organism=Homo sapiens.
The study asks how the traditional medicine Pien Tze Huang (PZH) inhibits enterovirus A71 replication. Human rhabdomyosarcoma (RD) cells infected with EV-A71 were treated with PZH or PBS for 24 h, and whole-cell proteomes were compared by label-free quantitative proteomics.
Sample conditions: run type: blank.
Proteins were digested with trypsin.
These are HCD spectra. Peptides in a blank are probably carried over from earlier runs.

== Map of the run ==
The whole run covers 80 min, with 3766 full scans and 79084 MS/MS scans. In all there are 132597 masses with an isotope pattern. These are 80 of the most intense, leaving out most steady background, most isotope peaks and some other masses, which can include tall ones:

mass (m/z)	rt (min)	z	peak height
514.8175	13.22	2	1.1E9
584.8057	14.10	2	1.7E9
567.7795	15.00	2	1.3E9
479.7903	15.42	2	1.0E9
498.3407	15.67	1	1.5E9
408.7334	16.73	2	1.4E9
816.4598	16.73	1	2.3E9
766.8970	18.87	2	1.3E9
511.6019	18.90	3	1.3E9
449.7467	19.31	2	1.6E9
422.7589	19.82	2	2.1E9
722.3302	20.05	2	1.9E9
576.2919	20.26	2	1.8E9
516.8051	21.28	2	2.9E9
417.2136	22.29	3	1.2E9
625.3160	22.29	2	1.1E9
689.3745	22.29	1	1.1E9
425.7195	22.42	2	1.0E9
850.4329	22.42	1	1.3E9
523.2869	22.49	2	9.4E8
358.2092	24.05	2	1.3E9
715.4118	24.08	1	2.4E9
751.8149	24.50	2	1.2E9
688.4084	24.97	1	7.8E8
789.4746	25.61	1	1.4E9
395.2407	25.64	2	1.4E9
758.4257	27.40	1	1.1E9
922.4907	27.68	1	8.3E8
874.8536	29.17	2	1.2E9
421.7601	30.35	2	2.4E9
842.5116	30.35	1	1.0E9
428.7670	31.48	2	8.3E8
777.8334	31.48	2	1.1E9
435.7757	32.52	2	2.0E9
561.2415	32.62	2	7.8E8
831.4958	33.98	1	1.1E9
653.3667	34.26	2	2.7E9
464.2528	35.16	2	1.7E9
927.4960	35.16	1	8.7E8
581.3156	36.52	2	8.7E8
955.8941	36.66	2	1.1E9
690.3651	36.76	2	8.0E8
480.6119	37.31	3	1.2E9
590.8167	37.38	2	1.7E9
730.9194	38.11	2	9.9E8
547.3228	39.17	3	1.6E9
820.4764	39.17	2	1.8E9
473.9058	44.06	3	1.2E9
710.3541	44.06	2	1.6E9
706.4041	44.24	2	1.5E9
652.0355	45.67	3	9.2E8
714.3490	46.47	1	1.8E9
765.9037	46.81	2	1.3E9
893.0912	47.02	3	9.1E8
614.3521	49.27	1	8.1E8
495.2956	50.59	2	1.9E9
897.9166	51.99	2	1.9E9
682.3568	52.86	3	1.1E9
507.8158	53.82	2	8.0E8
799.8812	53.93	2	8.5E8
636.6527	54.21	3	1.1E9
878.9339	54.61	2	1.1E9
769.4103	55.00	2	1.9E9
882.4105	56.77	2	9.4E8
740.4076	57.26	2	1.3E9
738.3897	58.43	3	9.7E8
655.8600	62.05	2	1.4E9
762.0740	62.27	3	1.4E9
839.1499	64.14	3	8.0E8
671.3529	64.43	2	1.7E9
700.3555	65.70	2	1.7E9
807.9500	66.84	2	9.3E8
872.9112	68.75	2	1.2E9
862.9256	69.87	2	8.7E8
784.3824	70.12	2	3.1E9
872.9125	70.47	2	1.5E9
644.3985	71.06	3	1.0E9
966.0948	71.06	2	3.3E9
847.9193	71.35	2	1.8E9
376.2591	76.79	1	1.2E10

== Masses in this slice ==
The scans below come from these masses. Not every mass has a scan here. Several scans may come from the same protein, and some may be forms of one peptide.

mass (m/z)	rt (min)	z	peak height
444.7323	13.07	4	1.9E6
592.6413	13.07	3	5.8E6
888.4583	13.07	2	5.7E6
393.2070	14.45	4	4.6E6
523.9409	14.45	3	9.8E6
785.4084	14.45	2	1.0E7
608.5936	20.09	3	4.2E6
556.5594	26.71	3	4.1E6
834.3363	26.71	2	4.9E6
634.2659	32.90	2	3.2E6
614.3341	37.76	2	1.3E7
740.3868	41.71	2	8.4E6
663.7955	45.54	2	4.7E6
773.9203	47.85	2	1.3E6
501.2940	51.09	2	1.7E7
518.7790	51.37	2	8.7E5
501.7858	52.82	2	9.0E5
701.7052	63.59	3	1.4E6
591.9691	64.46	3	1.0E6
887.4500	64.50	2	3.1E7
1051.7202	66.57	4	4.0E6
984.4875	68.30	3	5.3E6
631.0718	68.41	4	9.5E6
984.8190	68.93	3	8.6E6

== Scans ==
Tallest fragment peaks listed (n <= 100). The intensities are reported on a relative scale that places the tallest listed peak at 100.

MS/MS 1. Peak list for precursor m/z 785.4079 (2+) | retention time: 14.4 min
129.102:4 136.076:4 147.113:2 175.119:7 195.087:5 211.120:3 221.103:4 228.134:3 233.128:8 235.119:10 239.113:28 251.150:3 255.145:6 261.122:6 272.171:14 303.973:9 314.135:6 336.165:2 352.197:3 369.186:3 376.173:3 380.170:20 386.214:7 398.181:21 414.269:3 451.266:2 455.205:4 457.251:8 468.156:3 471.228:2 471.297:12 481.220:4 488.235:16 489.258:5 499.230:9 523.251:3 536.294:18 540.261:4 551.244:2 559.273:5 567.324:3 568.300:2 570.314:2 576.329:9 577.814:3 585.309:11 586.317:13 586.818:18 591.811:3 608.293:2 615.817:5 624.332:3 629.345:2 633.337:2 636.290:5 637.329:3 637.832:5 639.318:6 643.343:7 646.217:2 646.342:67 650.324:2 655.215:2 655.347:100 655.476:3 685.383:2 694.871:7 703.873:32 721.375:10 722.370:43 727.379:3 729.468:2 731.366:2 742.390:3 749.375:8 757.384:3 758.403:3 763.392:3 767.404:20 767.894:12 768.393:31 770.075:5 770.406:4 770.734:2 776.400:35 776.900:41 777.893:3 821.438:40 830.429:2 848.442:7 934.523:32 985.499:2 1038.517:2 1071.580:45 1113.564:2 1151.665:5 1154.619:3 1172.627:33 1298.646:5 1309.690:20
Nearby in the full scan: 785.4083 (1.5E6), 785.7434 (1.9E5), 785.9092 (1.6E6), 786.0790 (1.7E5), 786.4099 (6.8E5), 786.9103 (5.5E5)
Rank 1: YPHTHLVHQANPR (prob. 99%)
From: Growth/differentiation factor 8 (MSTN, O14793)
Fragment matches: immonium Y 136.076, y(1) 175.119, int HT-CO 211.120, int HT-H2O 221.103, a(2) 233.128, int PH 235.119, int HT 239.113, int HL 251.150, y(2)-NH3 255.145, b(2) 261.122, y(2) 272.171, int PHT 336.165, int THL 352.197, y(3)-NH3 369.186, int HTH 376.173, b(3)-H2O 380.170, y(3) 386.214, b(3) 398.181, int THLV 451.266, y(4) 457.251, b(4)-H2O 481.220, int HTHL 489.258, b(4) 499.230, y(9)(2+) 536.294, y(10)-H2O(2+) 577.814, y(5) 585.309, y(10)(2+) 586.818, a(5) 608.293, b(5) 636.290, y(11)-H2O(2+) 646.342, y(11)(2+) 655.347, int PHTHLV 685.383, y(12)-H2O(2+) 694.871, y(12)(2+) 703.873, a(6) 721.375, y(6) 722.370, b(6)-H2O 731.366, b(6) 749.375, prec-H2O(2+) 776.400, prec-H2O(2+) M+1 776.900, y(7) 821.438, b(7)-H2O 830.429, b(7) 848.442, y(8) 934.523, b(8) 985.499, y(9) 1071.580, b(9) 1113.564, y(10)-H2O 1154.619, y(10) 1172.627, b(11) 1298.646, y(11) 1309.690

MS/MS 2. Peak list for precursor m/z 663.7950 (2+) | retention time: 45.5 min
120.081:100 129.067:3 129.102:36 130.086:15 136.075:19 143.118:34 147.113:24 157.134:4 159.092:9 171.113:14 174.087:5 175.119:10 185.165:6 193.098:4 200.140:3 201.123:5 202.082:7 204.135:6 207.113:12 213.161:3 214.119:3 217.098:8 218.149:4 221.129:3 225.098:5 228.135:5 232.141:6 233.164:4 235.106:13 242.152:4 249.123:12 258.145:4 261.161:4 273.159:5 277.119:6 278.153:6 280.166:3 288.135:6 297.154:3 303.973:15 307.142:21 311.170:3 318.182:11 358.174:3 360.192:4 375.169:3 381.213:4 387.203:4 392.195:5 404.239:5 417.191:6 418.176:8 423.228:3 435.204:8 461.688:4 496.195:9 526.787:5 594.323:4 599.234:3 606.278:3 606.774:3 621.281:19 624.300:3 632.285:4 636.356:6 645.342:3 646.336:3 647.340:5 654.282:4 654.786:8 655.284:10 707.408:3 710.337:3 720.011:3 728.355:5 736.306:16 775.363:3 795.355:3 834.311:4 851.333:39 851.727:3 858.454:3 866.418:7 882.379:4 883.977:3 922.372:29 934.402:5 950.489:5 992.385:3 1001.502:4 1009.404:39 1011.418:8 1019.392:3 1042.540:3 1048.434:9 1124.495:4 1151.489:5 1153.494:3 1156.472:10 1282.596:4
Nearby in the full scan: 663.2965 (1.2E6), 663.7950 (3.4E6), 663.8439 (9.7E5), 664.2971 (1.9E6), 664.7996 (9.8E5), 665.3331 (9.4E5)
Rank 1: GLFSAN[Deamidated]DWQC[Carbamidomethyl]K (prob. 99%)
From: Zinc finger Ran-binding domain-containing protein 2 (ZRANB2, O95218)
Fragment matches: immonium F 120.081, y(1)-H2O 129.102, y(1)-NH3 130.086, a(2) 143.118, y(1) 147.113, immonium W 159.092, b(2) 171.113, int FS-CO 207.113, int FS-H2O 217.098, int LF-CO 233.164, int FS 235.106, int LF 261.161, y(2) 307.142, b(3) 318.182, b(4)-H2O 387.203, y(3)-H2O 417.191, y(3)-NH3 418.176, y(3) 435.204, y(7)(2+) 461.688, y(8)-H2O(2+) 496.195, y(4) 621.281, prec-H2O(2+) 654.786, prec-NH3(2+) 655.284, y(5) 736.306, y(6)-NH3 834.311, y(6) 851.333, y(7) 922.372, y(8)-NH3 992.385, y(8) 1009.404, y(9) 1156.472

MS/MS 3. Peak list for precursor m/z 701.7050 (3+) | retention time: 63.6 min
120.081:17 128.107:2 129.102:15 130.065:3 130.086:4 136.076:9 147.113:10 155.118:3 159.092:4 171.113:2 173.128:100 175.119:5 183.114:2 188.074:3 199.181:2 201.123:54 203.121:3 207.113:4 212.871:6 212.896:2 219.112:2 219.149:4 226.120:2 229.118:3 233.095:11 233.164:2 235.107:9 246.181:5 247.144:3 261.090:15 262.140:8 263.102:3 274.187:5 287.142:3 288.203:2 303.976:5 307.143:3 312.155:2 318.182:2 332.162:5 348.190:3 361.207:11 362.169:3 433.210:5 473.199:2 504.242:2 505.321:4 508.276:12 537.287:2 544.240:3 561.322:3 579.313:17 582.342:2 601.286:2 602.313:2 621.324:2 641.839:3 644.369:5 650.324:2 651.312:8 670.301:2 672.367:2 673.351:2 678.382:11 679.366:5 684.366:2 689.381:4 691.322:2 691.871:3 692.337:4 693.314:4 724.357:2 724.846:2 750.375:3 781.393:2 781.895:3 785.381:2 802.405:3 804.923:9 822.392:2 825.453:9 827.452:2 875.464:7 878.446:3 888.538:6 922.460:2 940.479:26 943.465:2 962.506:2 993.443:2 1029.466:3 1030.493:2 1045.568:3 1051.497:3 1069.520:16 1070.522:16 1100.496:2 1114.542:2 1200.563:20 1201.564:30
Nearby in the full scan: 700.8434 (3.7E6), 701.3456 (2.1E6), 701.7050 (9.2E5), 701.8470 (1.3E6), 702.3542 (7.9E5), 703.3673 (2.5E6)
Rank 1: SLKLDMNPGTGIWQSIDVK with an M+1 precursor (prob. 99%)
From: Growth/differentiation factor 8 (MSTN, O14793)
Fragment matches: y(1)-H2O 129.102, y(1)-NH3 130.086, y(1) 147.113, immonium W 159.092, a(2) 173.128, b(2)-H2O 183.114, b(2) 201.123, y(2) 246.181, y(3) 361.207, y(5) 561.322, y(11)(2+) 602.313, y(12)-H2O(2+) 641.839, y(6)-NH3 672.367, y(6) 689.381, b(7)-NH3 785.381, b(7) 802.405, y(15)-NH3(2+) 822.392, y(7) 875.464, y(16)-H2O(2+) 878.446, y(9) 1045.568, b(11) 1114.542

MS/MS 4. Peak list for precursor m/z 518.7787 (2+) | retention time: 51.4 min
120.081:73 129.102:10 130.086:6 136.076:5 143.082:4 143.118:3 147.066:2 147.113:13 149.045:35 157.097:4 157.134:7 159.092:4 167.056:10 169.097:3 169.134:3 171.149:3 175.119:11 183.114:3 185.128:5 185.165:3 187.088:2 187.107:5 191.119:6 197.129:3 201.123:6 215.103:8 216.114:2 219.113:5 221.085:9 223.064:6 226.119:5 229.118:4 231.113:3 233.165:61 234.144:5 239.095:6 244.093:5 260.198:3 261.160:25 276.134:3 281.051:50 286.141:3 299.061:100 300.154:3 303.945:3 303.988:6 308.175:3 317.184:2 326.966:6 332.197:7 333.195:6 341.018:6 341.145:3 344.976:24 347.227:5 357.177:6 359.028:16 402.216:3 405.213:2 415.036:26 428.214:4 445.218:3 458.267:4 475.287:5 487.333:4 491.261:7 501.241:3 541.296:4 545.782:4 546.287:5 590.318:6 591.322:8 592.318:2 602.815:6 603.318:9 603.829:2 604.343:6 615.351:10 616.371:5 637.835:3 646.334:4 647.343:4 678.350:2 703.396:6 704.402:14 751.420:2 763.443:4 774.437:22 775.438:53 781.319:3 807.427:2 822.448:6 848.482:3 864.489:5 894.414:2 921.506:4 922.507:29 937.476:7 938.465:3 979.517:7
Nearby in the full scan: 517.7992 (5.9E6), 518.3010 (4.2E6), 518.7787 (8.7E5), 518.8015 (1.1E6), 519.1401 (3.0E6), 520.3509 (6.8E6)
Rank 1: VDAFLGTWK (prob. 99%)
From: Fatty acid-binding protein, heart (FABP3, P05413)
Fragment matches: immonium F 120.081, y(1)-H2O 129.102, y(1)-NH3 130.086, y(1) 147.113, immonium W 159.092, a(2) 187.107, b(2) 215.103, b(3) 286.141, y(2) 333.195, y(4) 491.261, b(5) 546.287, b(6) 603.318, y(5) 604.343, y(6) 751.420, y(7) 822.448, y(8) 937.476

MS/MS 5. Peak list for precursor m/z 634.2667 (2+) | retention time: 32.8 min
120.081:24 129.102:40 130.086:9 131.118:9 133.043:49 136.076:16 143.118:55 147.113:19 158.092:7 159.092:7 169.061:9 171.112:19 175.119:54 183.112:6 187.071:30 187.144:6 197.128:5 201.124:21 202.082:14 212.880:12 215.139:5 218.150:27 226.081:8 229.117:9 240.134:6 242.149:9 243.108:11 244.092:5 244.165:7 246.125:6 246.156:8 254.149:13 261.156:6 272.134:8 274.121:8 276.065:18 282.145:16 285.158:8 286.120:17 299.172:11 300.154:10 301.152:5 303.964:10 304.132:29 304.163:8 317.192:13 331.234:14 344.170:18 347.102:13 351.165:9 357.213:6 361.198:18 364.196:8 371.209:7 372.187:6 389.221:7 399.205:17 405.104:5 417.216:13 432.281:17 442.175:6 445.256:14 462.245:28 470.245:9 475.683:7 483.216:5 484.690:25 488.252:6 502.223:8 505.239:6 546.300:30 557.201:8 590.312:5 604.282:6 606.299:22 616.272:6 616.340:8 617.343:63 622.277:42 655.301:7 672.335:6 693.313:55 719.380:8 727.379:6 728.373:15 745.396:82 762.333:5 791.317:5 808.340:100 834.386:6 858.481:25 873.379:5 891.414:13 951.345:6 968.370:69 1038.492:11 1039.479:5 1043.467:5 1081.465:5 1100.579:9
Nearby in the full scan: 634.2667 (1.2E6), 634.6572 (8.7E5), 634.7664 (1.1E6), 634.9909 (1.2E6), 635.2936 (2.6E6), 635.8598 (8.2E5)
Rank 1: EGLC[Carbamidomethyl]N[Deamidated]AC[Carbamidomethyl]TWR (prob. 99%)
From: Growth/differentiation factor 8 (MSTN, O14793)
Fragment matches: immonium C(cam) 133.043, y(1)-NH3 158.092, immonium W 159.092, b(2)-H2O 169.061, y(1) 175.119, b(2) 187.071, b(3)-H2O 282.145, b(3) 300.154, y(2)-NH3 344.170, int C[Carbamidomethyl]N[Deamidated]A 347.102, y(2) 361.198, b(4)-H2O 442.175, y(3) 462.245, y(7)-H2O(2+) 475.683, y(7)(2+) 484.690, b(5)-H2O 557.201, y(4) 622.277, y(5) 693.313, y(6)-NH3 791.317, y(6) 808.340, y(7)-NH3 951.345, y(7) 968.370

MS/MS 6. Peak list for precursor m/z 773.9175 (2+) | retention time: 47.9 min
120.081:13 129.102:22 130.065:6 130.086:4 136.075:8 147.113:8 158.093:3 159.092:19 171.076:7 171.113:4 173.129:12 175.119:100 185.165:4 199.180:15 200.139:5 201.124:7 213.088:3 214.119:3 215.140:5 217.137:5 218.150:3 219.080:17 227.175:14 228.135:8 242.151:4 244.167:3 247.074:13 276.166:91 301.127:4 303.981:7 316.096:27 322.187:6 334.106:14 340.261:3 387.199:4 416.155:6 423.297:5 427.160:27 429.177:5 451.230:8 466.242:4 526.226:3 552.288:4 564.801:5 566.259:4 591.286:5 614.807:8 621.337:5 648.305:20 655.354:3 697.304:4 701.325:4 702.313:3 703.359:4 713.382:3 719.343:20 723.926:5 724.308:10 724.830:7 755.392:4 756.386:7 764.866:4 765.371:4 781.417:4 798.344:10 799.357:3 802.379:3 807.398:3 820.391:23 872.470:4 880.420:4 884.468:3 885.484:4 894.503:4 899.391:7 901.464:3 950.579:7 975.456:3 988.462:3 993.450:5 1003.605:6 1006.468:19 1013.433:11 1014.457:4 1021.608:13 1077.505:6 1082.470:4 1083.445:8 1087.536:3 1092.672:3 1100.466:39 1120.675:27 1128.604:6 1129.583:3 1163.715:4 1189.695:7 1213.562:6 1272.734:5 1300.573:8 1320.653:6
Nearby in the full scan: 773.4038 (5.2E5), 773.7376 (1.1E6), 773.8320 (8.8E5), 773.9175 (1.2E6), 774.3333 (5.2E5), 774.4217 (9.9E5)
Rank 1: LILTLTHGTAVC[Trioxidation]TR (prob. 90%)
From: Fatty acid-binding protein, heart (FABP3, P05413)
Fragment matches: y(1)-NH3 158.093, y(1) 175.119, a(2) 199.180, b(2) 227.175, y(2) 276.166, b(3) 340.261, b(4)-H2O 423.297, y(3) 427.160, y(4) 526.226, b(9) 950.579, y(9) 993.450, b(10)-H2O 1003.605, b(10) 1021.608, a(11) 1092.672, b(11) 1120.675, y(12) 1320.653

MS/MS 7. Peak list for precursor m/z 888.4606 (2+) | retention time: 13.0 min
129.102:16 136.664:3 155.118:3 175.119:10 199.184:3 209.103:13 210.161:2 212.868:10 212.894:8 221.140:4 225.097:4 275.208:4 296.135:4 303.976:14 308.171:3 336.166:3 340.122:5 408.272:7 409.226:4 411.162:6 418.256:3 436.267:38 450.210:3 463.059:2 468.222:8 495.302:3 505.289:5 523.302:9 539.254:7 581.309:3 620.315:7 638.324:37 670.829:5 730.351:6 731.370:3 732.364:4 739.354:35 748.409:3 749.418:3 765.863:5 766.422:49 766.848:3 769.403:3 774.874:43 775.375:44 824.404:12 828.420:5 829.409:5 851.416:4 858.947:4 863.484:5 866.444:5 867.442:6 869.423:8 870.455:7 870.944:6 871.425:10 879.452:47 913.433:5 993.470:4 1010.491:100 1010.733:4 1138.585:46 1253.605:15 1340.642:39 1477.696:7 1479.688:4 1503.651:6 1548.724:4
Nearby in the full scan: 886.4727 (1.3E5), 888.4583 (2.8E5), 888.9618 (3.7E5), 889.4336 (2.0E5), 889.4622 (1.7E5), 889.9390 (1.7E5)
Rank 1: KVAHSDKPGSTSTASFR (prob. 99%)
From: Vesicle-associated membrane protein-associated protein A (VAPA, Q9P0L0)
Fragment matches: y(1) 175.119, int AH 209.103, b(2)-H2O 210.161, int HS 225.097, int AHS 296.135, int VAH 308.171, int HSD 340.122, a(4) 408.272, y(3) 409.226, int AHSD 411.162, b(4)-H2O 418.256, b(4) 436.267, int HSDK 468.222, a(5) 495.302, b(5)-H2O 505.289, b(5) 523.302, y(5) 581.309, b(6)-H2O 620.315, b(6) 638.324, y(13)(2+) 670.829, y(14)-H2O(2+) 730.351, y(14)(2+) 739.354, b(7)-H2O 748.409, y(15)-H2O(2+) 765.863, b(7) 766.422, y(15)(2+) 774.874, y(15)(2+) M+1 775.375, y(16)(2+) 824.404, b(8) 863.484, prec-H2O(2+) 879.452, y(9) 913.433, y(10)-NH3 993.470, y(10) 1010.491, y(11) 1138.585, y(12) 1253.605, y(13) 1340.642, y(14) 1477.696, y(15) 1548.724

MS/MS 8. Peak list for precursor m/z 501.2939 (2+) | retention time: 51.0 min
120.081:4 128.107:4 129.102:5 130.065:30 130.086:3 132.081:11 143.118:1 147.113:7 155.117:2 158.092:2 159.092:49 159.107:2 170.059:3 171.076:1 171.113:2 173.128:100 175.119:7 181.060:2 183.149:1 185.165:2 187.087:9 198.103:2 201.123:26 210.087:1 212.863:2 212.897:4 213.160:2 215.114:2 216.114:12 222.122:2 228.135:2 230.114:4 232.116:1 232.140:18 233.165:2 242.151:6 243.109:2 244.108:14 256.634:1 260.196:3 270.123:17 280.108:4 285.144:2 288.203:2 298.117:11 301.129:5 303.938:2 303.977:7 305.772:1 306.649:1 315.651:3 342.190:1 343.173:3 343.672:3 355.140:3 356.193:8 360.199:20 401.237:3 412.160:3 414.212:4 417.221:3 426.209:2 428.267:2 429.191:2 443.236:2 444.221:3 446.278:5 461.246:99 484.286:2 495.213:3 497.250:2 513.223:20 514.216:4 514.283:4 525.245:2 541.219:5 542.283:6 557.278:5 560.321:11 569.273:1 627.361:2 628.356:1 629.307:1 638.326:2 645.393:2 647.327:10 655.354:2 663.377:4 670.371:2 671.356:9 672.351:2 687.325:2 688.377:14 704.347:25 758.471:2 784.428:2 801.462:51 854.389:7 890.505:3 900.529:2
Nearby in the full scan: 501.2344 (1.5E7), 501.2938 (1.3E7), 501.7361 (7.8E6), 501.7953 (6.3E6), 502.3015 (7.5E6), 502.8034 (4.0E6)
Rank 1: TVLQNWLK (prob. 99%)
From: Growth/differentiation factor 8 (MSTN, O14793)
Fragment matches: y(1)-H2O 129.102, y(1)-NH3 130.086, y(1) 147.113, immonium W 159.092, a(2) 173.128, b(2) 201.123, y(2) 260.196, int LQN 356.193, y(6)(2+) 401.237, int NWL 414.212, y(3)-H2O 428.267, int QNW 429.191, y(3) 446.278, y(4) 560.321, y(5)-NH3 671.356, y(5) 688.377, y(6)-NH3 784.428, y(6) 801.462, y(7) 900.529

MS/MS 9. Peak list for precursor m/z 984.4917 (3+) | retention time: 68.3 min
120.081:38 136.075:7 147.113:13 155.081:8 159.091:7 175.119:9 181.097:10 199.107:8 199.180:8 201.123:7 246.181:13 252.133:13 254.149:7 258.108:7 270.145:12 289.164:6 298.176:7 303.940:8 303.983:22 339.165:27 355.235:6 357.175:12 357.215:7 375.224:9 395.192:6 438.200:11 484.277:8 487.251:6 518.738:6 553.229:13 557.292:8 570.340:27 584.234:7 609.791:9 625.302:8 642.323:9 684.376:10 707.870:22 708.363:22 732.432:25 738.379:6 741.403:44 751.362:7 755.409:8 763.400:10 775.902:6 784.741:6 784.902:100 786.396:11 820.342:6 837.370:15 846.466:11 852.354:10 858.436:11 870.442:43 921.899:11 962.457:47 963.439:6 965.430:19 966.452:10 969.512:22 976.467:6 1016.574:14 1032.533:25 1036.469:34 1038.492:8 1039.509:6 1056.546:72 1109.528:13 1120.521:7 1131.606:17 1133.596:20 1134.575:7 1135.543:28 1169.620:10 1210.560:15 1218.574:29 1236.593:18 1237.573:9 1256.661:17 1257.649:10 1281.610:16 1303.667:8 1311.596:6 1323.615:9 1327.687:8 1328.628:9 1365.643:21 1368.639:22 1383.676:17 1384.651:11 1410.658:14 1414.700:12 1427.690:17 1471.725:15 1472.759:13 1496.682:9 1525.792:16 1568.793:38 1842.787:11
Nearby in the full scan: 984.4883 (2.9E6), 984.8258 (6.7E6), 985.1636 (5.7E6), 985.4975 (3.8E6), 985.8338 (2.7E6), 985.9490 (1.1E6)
Rank 1: ALDENGHDLAVTFPGPGEDGLNPFLEVK (prob. 99%)
From: Growth/differentiation factor 8 (MSTN, O14793)
Fragment matches: immonium F 120.081, y(1) 147.113, y(2) 246.181, int PGP 252.133, y(3)-H2O 357.215, y(3) 375.224, int PGPGE 438.200, b(10)(2+) 518.738, int PGPGED 553.229, y(10)-H2O(2+) 557.292, b(12)-H2O(2+) 609.791, y(13)(2+) 707.870, y(6) 732.432, y(15)-H2O(2+) 775.902, y(15)(2+) 784.902, y(7) 846.466, b(8) 852.354, y(16)(2+) 858.436, b(9) 965.430, y(9) 1016.574, b(10) 1036.469, y(10) 1131.606, b(11) 1135.543, b(12)-H2O 1218.574, b(12) 1236.593, b(13)-H2O 1365.643, b(13) 1383.676, y(13) 1414.700, y(14) 1471.725, y(15) 1568.793

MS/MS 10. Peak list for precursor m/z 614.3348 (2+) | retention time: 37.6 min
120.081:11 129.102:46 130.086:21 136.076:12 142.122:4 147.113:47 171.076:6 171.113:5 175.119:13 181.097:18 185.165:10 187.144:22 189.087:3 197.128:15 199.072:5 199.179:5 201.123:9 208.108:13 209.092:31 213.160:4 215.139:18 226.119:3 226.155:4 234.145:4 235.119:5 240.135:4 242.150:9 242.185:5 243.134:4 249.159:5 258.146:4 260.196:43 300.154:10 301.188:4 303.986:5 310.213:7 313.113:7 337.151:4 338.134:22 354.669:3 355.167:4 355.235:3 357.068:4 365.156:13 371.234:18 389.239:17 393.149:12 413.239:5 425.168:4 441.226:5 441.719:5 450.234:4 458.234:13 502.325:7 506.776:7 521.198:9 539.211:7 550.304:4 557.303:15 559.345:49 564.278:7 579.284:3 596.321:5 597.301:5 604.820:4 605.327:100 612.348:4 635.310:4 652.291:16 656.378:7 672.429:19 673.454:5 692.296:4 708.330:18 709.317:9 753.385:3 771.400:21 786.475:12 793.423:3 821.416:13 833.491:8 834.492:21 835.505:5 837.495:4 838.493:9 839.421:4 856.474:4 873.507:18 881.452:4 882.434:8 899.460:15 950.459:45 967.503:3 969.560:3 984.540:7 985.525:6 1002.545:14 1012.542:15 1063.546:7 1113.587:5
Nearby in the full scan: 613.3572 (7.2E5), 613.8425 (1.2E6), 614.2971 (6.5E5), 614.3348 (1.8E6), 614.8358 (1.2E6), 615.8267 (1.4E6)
Rank 1: QPESNLGIEIK (prob. 99%)
From: Growth/differentiation factor 8 (MSTN, O14793)
Fragment matches: y(1)-H2O 129.102, y(1)-NH3 130.086, y(1) 147.113, int LG 171.113, b(2)-H2O 208.108, b(2)-NH3 209.092, int IE-CO 215.139, b(2) 226.119, y(2)-H2O 242.185, int IE 243.134, y(2) 260.196, int GIE 300.154, b(3)-H2O 337.151, b(3)-NH3 338.134, b(3) 355.167, y(3)-H2O 371.234, y(3) 389.239, int LGIE 413.239, b(4)-NH3 425.168, y(4) 502.325, b(5)-NH3 539.211, y(10)(2+) 550.304, y(5) 559.345, prec-H2O(2+) 605.327, b(6)-NH3 652.291, y(6) 672.429, b(7)-H2O 708.330, b(7)-NH3 709.317, y(7) 786.475, b(8)-H2O 821.416, b(8) 839.421, y(8)-NH3 856.474, y(8) 873.507, b(9)-H2O 950.459, y(9)-H2O 984.540, y(9)-NH3 985.525, y(9) 1002.545, b(10)-H2O 1063.546

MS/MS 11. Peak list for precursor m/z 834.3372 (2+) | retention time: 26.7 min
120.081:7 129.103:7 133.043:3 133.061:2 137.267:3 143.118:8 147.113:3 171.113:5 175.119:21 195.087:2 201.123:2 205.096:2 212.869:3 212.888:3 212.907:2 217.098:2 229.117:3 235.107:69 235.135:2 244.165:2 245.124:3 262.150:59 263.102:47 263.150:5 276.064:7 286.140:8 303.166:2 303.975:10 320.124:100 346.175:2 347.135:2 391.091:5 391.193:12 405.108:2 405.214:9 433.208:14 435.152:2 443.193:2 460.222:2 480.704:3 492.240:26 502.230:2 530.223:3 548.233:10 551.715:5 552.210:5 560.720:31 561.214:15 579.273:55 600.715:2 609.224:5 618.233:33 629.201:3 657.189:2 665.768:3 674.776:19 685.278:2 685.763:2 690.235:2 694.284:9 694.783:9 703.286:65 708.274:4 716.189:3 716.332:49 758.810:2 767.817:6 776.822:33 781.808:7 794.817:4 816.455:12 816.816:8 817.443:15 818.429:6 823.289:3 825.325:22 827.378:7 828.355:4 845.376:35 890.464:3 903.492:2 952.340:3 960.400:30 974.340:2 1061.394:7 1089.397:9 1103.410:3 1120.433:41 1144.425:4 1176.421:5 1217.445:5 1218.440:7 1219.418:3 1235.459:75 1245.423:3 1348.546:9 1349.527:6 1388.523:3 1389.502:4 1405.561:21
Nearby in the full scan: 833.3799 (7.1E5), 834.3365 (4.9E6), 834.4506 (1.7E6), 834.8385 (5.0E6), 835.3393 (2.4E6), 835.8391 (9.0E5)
Rank 1: DFGLDC[Carbamidomethyl]DEHSTESR (prob. 99%)
From: Growth/differentiation factor 8 (MSTN, O14793)
Fragment matches: immonium F 120.081, immonium C(cam) 133.043, int GL-CO 143.118, int GL 171.113, y(1) 175.119, int LD-CO 201.123, int FG 205.096, int LD 229.117, a(2) 235.107, y(2)-NH3 245.124, y(2) 262.150, b(2) 263.102, int DC[Carbamidomethyl] 276.064, int GLD 286.140, b(3) 320.124, int DC[Carbamidomethyl]D 391.091, y(3) 391.193, int C[Carbamidomethyl]DE 405.108, a(4) 405.214, b(4) 433.208, y(8)(2+) 480.704, y(4) 492.240, b(5)-H2O 530.223, b(5) 548.233, y(9)-H2O(2+) 551.715, y(9)-NH3(2+) 552.210, y(9)(2+) 560.720, y(5) 579.273, y(10)-H2O(2+) 609.224, y(10)(2+) 618.233, y(11)-H2O(2+) 665.768, y(11)(2+) 674.776, y(12)-H2O(2+) 694.284, y(12)-H2O(2+) M+1 694.783, y(12)(2+) 703.286, y(6) 716.332, y(13)-H2O(2+) 767.817, y(13)(2+) 776.822, b(7) 823.289, prec-H2O(2+) 825.325, y(7)-NH3 828.355, y(7) 845.376, b(8) 952.340, y(8) 960.400, a(9) 1061.394, b(9) 1089.397, y(9)-NH3 1103.410, y(9) 1120.433, b(10) 1176.421, y(10)-H2O 1217.445, y(10)-NH3 1218.440, y(10) 1235.459, y(11) 1348.546, y(12) 1405.561

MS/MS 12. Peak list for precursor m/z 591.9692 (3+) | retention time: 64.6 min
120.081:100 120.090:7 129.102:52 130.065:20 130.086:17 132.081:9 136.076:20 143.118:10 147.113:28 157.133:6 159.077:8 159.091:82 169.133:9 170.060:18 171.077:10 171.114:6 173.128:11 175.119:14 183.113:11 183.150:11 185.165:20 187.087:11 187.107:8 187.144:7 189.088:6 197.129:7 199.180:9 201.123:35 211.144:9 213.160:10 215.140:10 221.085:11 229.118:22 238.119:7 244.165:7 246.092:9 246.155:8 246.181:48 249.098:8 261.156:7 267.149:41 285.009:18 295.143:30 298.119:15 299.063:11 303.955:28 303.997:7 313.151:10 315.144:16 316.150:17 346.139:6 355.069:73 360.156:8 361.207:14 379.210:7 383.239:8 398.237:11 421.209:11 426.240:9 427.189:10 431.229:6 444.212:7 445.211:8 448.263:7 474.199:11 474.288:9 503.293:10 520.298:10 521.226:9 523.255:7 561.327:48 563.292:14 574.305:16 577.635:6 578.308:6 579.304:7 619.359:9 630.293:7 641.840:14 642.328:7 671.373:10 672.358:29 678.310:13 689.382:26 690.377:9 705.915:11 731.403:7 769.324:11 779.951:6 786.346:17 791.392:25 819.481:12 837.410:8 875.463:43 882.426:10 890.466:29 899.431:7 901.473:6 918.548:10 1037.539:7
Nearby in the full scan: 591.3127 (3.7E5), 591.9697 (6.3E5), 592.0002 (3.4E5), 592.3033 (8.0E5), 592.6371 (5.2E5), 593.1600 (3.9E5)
Rank 1: LDMNPGTGIWQSIDVK (prob. 99%)
From: Growth/differentiation factor 8 (MSTN, O14793)
Fragment matches: y(1)-H2O 129.102, y(1)-NH3 130.086, y(1) 147.113, immonium W 159.091, a(2) 201.123, b(2) 229.118, y(2) 246.181, int PGTG 313.151, int SID 316.150, b(3) 360.156, y(3) 361.207, int QSID 444.212, b(4) 474.199, y(4) 474.288, y(5) 561.327, y(12)-H2O(2+) 641.840, y(12)-NH3(2+) 642.328, y(6)-H2O 671.373, y(6)-NH3 672.358, y(6) 689.382, b(8)-NH3 769.324, b(8) 786.346, y(7) 875.463, b(9) 899.431

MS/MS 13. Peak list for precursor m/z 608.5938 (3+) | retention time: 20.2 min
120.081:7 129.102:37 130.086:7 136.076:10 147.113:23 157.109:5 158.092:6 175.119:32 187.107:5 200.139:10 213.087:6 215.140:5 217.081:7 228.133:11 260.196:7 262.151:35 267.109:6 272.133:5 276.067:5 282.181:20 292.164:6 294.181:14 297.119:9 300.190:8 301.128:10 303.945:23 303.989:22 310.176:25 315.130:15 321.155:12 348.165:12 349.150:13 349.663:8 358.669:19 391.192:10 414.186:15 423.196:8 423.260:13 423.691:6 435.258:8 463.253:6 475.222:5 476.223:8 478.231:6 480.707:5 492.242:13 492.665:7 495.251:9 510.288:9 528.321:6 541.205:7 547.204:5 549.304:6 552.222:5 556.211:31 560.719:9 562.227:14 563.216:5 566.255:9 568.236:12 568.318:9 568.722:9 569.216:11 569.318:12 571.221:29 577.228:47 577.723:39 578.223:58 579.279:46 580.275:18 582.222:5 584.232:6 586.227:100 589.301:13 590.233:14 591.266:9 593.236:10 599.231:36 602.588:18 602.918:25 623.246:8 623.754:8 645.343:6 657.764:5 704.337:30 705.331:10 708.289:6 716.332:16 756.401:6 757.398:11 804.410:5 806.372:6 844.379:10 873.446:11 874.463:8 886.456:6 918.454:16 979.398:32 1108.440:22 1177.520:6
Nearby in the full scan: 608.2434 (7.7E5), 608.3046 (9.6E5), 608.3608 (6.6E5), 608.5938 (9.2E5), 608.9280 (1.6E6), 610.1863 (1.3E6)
Against scan 11, this peptide measures about 156.10 Da heavier. Shared peaks include scan 11's y(1), y(2), y(3), y(4), y(5), y(6), y(8)(2+) and y(9)(2+). Shifted by that mass: scan 11's b(3) to 476.223 (b(4) here), b(4) to 589.301 (b(5) here), b(5) to 704.337 (b(6) here), b(7) to 979.398 (b(8) here), b(8) to 1108.440 (b(9) here).
Rank 1: RDFGLDC[Carbamidomethyl]DEHSTESR (prob. 99%)
From: Growth/differentiation factor 8 (MSTN, O14793)
Fragment matches: immonium F 120.081, y(1)-H2O 157.109, y(1)-NH3 158.092, y(1) 175.119, y(2) 262.151, b(2) 272.133, y(6)-H2O(2+) 349.663, y(6)(2+) 358.669, y(3) 391.192, y(7)-H2O(2+) 414.186, y(7)(2+) 423.196, y(4)-NH3 475.222, b(4) 476.223, y(8)(2+) 480.707, y(4) 492.242, y(9)(2+) 560.719, y(5) 579.279, b(5) 589.301, prec-H2O(3+) 602.588, prec-NH3(3+) 602.918, b(10)(2+) 623.246, b(11)-H2O(2+) 657.764, b(6) 704.337, b(12)-H2O(2+) 708.289, y(6) 716.332, b(8) 979.398, b(9) 1108.440

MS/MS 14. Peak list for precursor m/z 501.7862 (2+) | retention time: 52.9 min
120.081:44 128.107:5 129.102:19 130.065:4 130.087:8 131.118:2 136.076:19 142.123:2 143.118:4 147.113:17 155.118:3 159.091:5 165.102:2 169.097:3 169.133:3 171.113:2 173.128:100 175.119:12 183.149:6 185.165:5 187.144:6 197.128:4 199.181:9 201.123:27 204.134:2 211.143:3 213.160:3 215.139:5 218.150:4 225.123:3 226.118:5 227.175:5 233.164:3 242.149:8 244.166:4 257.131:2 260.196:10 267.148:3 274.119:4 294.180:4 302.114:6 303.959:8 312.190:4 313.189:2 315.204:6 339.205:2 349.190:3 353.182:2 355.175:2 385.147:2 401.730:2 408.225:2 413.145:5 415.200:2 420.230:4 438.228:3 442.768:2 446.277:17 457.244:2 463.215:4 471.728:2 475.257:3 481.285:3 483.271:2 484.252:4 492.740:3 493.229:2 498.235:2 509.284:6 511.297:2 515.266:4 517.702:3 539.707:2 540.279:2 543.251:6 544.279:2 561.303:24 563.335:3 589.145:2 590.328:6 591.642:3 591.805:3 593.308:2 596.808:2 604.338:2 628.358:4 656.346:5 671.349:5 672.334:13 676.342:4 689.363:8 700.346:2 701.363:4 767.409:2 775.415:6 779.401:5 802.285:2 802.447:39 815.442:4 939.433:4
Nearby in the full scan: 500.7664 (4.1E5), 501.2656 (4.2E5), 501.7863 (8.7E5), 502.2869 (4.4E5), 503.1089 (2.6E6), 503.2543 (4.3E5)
Against scan 8, this peptide measures about 0.98 Da heavier. Shared peaks include that scan's b(2), y(1), y(2) and y(3). Shifted by that mass, divided by the ion's charge: that scan's y(4) to 561.303, y(5) to 689.363, y(6) to 802.447, y(6)(2+) to 401.730.
Rank 1: TVLQN[Deamidated]WLK (prob. 99%)
From: Growth/differentiation factor 8 (MSTN, O14793)
Fragment matches: y(1)-H2O 129.102, y(1)-NH3 130.087, y(1) 147.113, immonium W 159.091, a(2) 173.128, int VL-CO 185.165, b(2) 201.123, int VL 213.160, int LQ 242.149, y(2) 260.196, int N[Deamidated]W-CO 274.119, int N[Deamidated]W 302.114, y(6)(2+) 401.730, int N[Deamidated]WL 415.200, y(3) 446.277, y(4)-NH3 544.279, y(4) 561.303, y(5)-NH3 672.334, y(5) 689.363, y(6) 802.447

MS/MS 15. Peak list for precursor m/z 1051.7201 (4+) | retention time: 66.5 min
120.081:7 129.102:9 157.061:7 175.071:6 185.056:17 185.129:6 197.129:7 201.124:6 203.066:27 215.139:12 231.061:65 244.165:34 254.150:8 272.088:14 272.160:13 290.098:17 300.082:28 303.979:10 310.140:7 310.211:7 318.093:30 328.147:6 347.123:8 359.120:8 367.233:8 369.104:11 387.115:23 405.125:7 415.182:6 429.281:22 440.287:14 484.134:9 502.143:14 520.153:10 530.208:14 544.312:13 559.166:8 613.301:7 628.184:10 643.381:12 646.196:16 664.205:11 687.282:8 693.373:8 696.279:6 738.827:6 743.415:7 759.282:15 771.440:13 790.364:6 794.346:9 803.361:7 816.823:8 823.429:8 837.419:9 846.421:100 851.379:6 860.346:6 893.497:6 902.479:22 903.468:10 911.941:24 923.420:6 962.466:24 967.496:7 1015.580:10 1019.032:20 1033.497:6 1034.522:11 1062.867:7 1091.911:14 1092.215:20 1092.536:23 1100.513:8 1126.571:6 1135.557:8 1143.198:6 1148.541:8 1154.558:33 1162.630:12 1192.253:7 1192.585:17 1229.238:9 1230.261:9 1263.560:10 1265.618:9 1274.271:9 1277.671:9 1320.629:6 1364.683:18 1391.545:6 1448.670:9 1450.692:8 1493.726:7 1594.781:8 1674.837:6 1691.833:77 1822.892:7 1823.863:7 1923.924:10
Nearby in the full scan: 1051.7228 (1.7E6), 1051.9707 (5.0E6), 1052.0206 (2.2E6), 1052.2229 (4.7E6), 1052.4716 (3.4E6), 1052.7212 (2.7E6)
Rank 1: DDSSDGSLEDDDYHATTETIITMPTESDFLMQVDGKPK (prob. 99%)
From: Growth/differentiation factor 8 (MSTN, O14793)
Fragment matches: immonium F 120.081, y(1)-H2O 129.102, int SS-H2O 157.061, int SS 175.071, int TI-H2O 197.129, int SL 201.124, a(2) 203.066, int TI 215.139, b(2) 231.061, y(2) 244.165, a(3) 290.098, b(3)-H2O 300.082, b(3) 318.093, int SSDG 347.123, b(4)-H2O 387.115, b(4) 405.125, int PTES 415.182, y(4) 429.281, b(5)-H2O 502.143, b(5) 520.153, int PTESD 530.208, y(5) 544.312, b(6)-H2O 559.166, y(6) 643.381, b(7)-H2O 646.196, b(7) 664.205, b(8)-H2O 759.282, y(7) 771.440, y(15)-H2O(2+) 837.419, y(15)(2+) 846.421, y(8) 902.479, y(16)(2+) 911.941, y(17)(2+) 962.466, y(30)(3+) 1143.198, y(10) 1162.630, y(11) 1277.671, y(12) 1364.683, y(13) 1493.726, y(14) 1594.781, y(15) 1691.833, y(16) 1822.892, y(17) 1923.924

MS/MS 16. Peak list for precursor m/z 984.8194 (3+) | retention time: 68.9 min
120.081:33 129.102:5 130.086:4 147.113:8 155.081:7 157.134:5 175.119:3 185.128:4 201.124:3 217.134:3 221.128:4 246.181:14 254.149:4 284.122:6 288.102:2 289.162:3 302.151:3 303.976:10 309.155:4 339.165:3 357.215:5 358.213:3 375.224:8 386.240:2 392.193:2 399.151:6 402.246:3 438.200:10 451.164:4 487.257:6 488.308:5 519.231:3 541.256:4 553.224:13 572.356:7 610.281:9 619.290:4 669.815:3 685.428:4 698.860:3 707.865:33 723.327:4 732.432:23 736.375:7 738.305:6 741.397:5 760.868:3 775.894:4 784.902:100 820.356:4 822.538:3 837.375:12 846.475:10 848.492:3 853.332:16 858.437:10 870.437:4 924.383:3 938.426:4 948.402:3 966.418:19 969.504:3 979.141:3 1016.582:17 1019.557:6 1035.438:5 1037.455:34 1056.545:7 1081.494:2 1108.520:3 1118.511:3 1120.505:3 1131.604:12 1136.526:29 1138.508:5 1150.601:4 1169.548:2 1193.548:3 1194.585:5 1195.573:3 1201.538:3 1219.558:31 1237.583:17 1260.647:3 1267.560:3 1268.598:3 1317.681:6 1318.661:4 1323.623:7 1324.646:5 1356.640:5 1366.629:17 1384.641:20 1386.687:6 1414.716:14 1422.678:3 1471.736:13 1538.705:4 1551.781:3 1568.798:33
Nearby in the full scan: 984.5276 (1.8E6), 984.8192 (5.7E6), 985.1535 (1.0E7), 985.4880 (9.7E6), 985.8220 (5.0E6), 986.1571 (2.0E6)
Compared with scan 9, the neutral mass is about 0.98 Da heavier. The peaks in common include that scan's y(9), y(10), y(13), y(13)(2+), y(14), y(15), y(15)(2+) and y(16)(2+). Moved by the same mass, divided by the ion's charge: scan 9's b(8) to 853.332, b(9) to 966.418, b(10) to 1037.455, b(10)(2+) to 519.231, b(11) to 1136.526.
Rank 1: ALDEN[Deamidated]GHDLAVTFPGPGEDGLNPFLEVK (prob. 90%)
From: Growth/differentiation factor 8 (MSTN, O14793)
Fragment matches: immonium F 120.081, y(1)-H2O 129.102, y(1)-NH3 130.086, y(1) 147.113, int PG 155.081, a(2) 157.134, b(2) 185.128, int VT 201.124, y(2) 246.181, int PGE 284.122, int FPG 302.151, int PGPG 309.155, y(3)-H2O 357.215, int PFL 358.213, y(3) 375.224, int PGED 399.151, int PGPGE 438.200, int PFLE 487.257, y(4) 488.308, b(10)(2+) 519.231, int PGPGED 553.224, b(12)-H2O(2+) 610.281, b(12)(2+) 619.290, y(13)-H2O(2+) 698.860, y(13)(2+) 707.865, y(6) 732.432, y(14)(2+) 736.375, b(7) 738.305, y(15)-H2O(2+) 775.894, y(15)(2+) 784.902, y(7) 846.475, b(8) 853.332, y(16)(2+) 858.437, a(9) 938.426, b(9)-H2O 948.402, b(9) 966.418, prec-NH3(3+) 979.141, y(9) 1016.582, b(10) 1037.455, b(11)-H2O 1118.511, y(10) 1131.604, b(11) 1136.526, b(12)-H2O 1219.558, b(12) 1237.583, y(11) 1260.647, y(12) 1317.681, a(13) 1356.640, b(13)-H2O 1366.629, b(13) 1384.641, y(13) 1414.716, y(14) 1471.736, b(15) 1538.705, y(15)-NH3 1551.781, y(15) 1568.798

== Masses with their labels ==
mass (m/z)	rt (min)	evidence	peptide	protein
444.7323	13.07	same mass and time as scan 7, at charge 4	KVAHSDKPGSTSTASFR	VAPA
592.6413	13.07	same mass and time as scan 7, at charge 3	KVAHSDKPGSTSTASFR	VAPA
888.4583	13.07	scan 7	KVAHSDKPGSTSTASFR	VAPA
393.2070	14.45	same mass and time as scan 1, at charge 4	YPHTHLVHQANPR	MSTN
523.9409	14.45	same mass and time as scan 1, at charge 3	YPHTHLVHQANPR	MSTN
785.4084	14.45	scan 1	YPHTHLVHQANPR	MSTN
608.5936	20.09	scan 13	RDFGLDC[Carbamidomethyl]DEHSTESR	MSTN
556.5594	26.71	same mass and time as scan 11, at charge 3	DFGLDC[Carbamidomethyl]DEHSTESR	MSTN
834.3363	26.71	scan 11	DFGLDC[Carbamidomethyl]DEHSTESR	MSTN
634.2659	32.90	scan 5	EGLC[Carbamidomethyl]N[Deamidated]AC[Carbamidomethyl]TWR	MSTN
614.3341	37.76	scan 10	QPESNLGIEIK	MSTN
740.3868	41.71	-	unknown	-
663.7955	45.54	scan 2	GLFSAN[Deamidated]DWQC[Carbamidomethyl]K	ZRANB2
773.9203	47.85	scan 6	LILTLTHGTAVC[Trioxidation]TR	FABP3
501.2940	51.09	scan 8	TVLQNWLK	MSTN
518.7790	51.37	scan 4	VDAFLGTWK	FABP3
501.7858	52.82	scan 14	TVLQN[Deamidated]WLK	MSTN
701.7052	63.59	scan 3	SLKLDMNPGTGIWQSIDVK with an M+1 precursor	MSTN
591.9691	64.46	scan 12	LDMNPGTGIWQSIDVK	MSTN
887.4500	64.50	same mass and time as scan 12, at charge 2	LDMNPGTGIWQSIDVK	MSTN
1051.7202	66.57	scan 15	DDSSDGSLEDDDYHATTETIITMPTESDFLMQVDGKPK	MSTN
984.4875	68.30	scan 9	ALDENGHDLAVTFPGPGEDGLNPFLEVK	MSTN
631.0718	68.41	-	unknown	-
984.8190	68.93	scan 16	ALDEN[Deamidated]GHDLAVTFPGPGEDGLNPFLEVK	MSTN

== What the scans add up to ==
- Scans 1, 3, 5, 8, 9, 10, 11, 12, 13, 14, 15 and 16: 10 peptides of Growth/differentiation factor 8 (MSTN, O14793). These scans cover residues 36-45, 99-136, 191-256, 266-280 and 321-333 of its 375 residues.
- Scans 4 and 6: 2 peptides of Fatty acid-binding protein, heart (FABP3, P05413). These scans cover residues 2-10 and 114-127 of its 133 residues.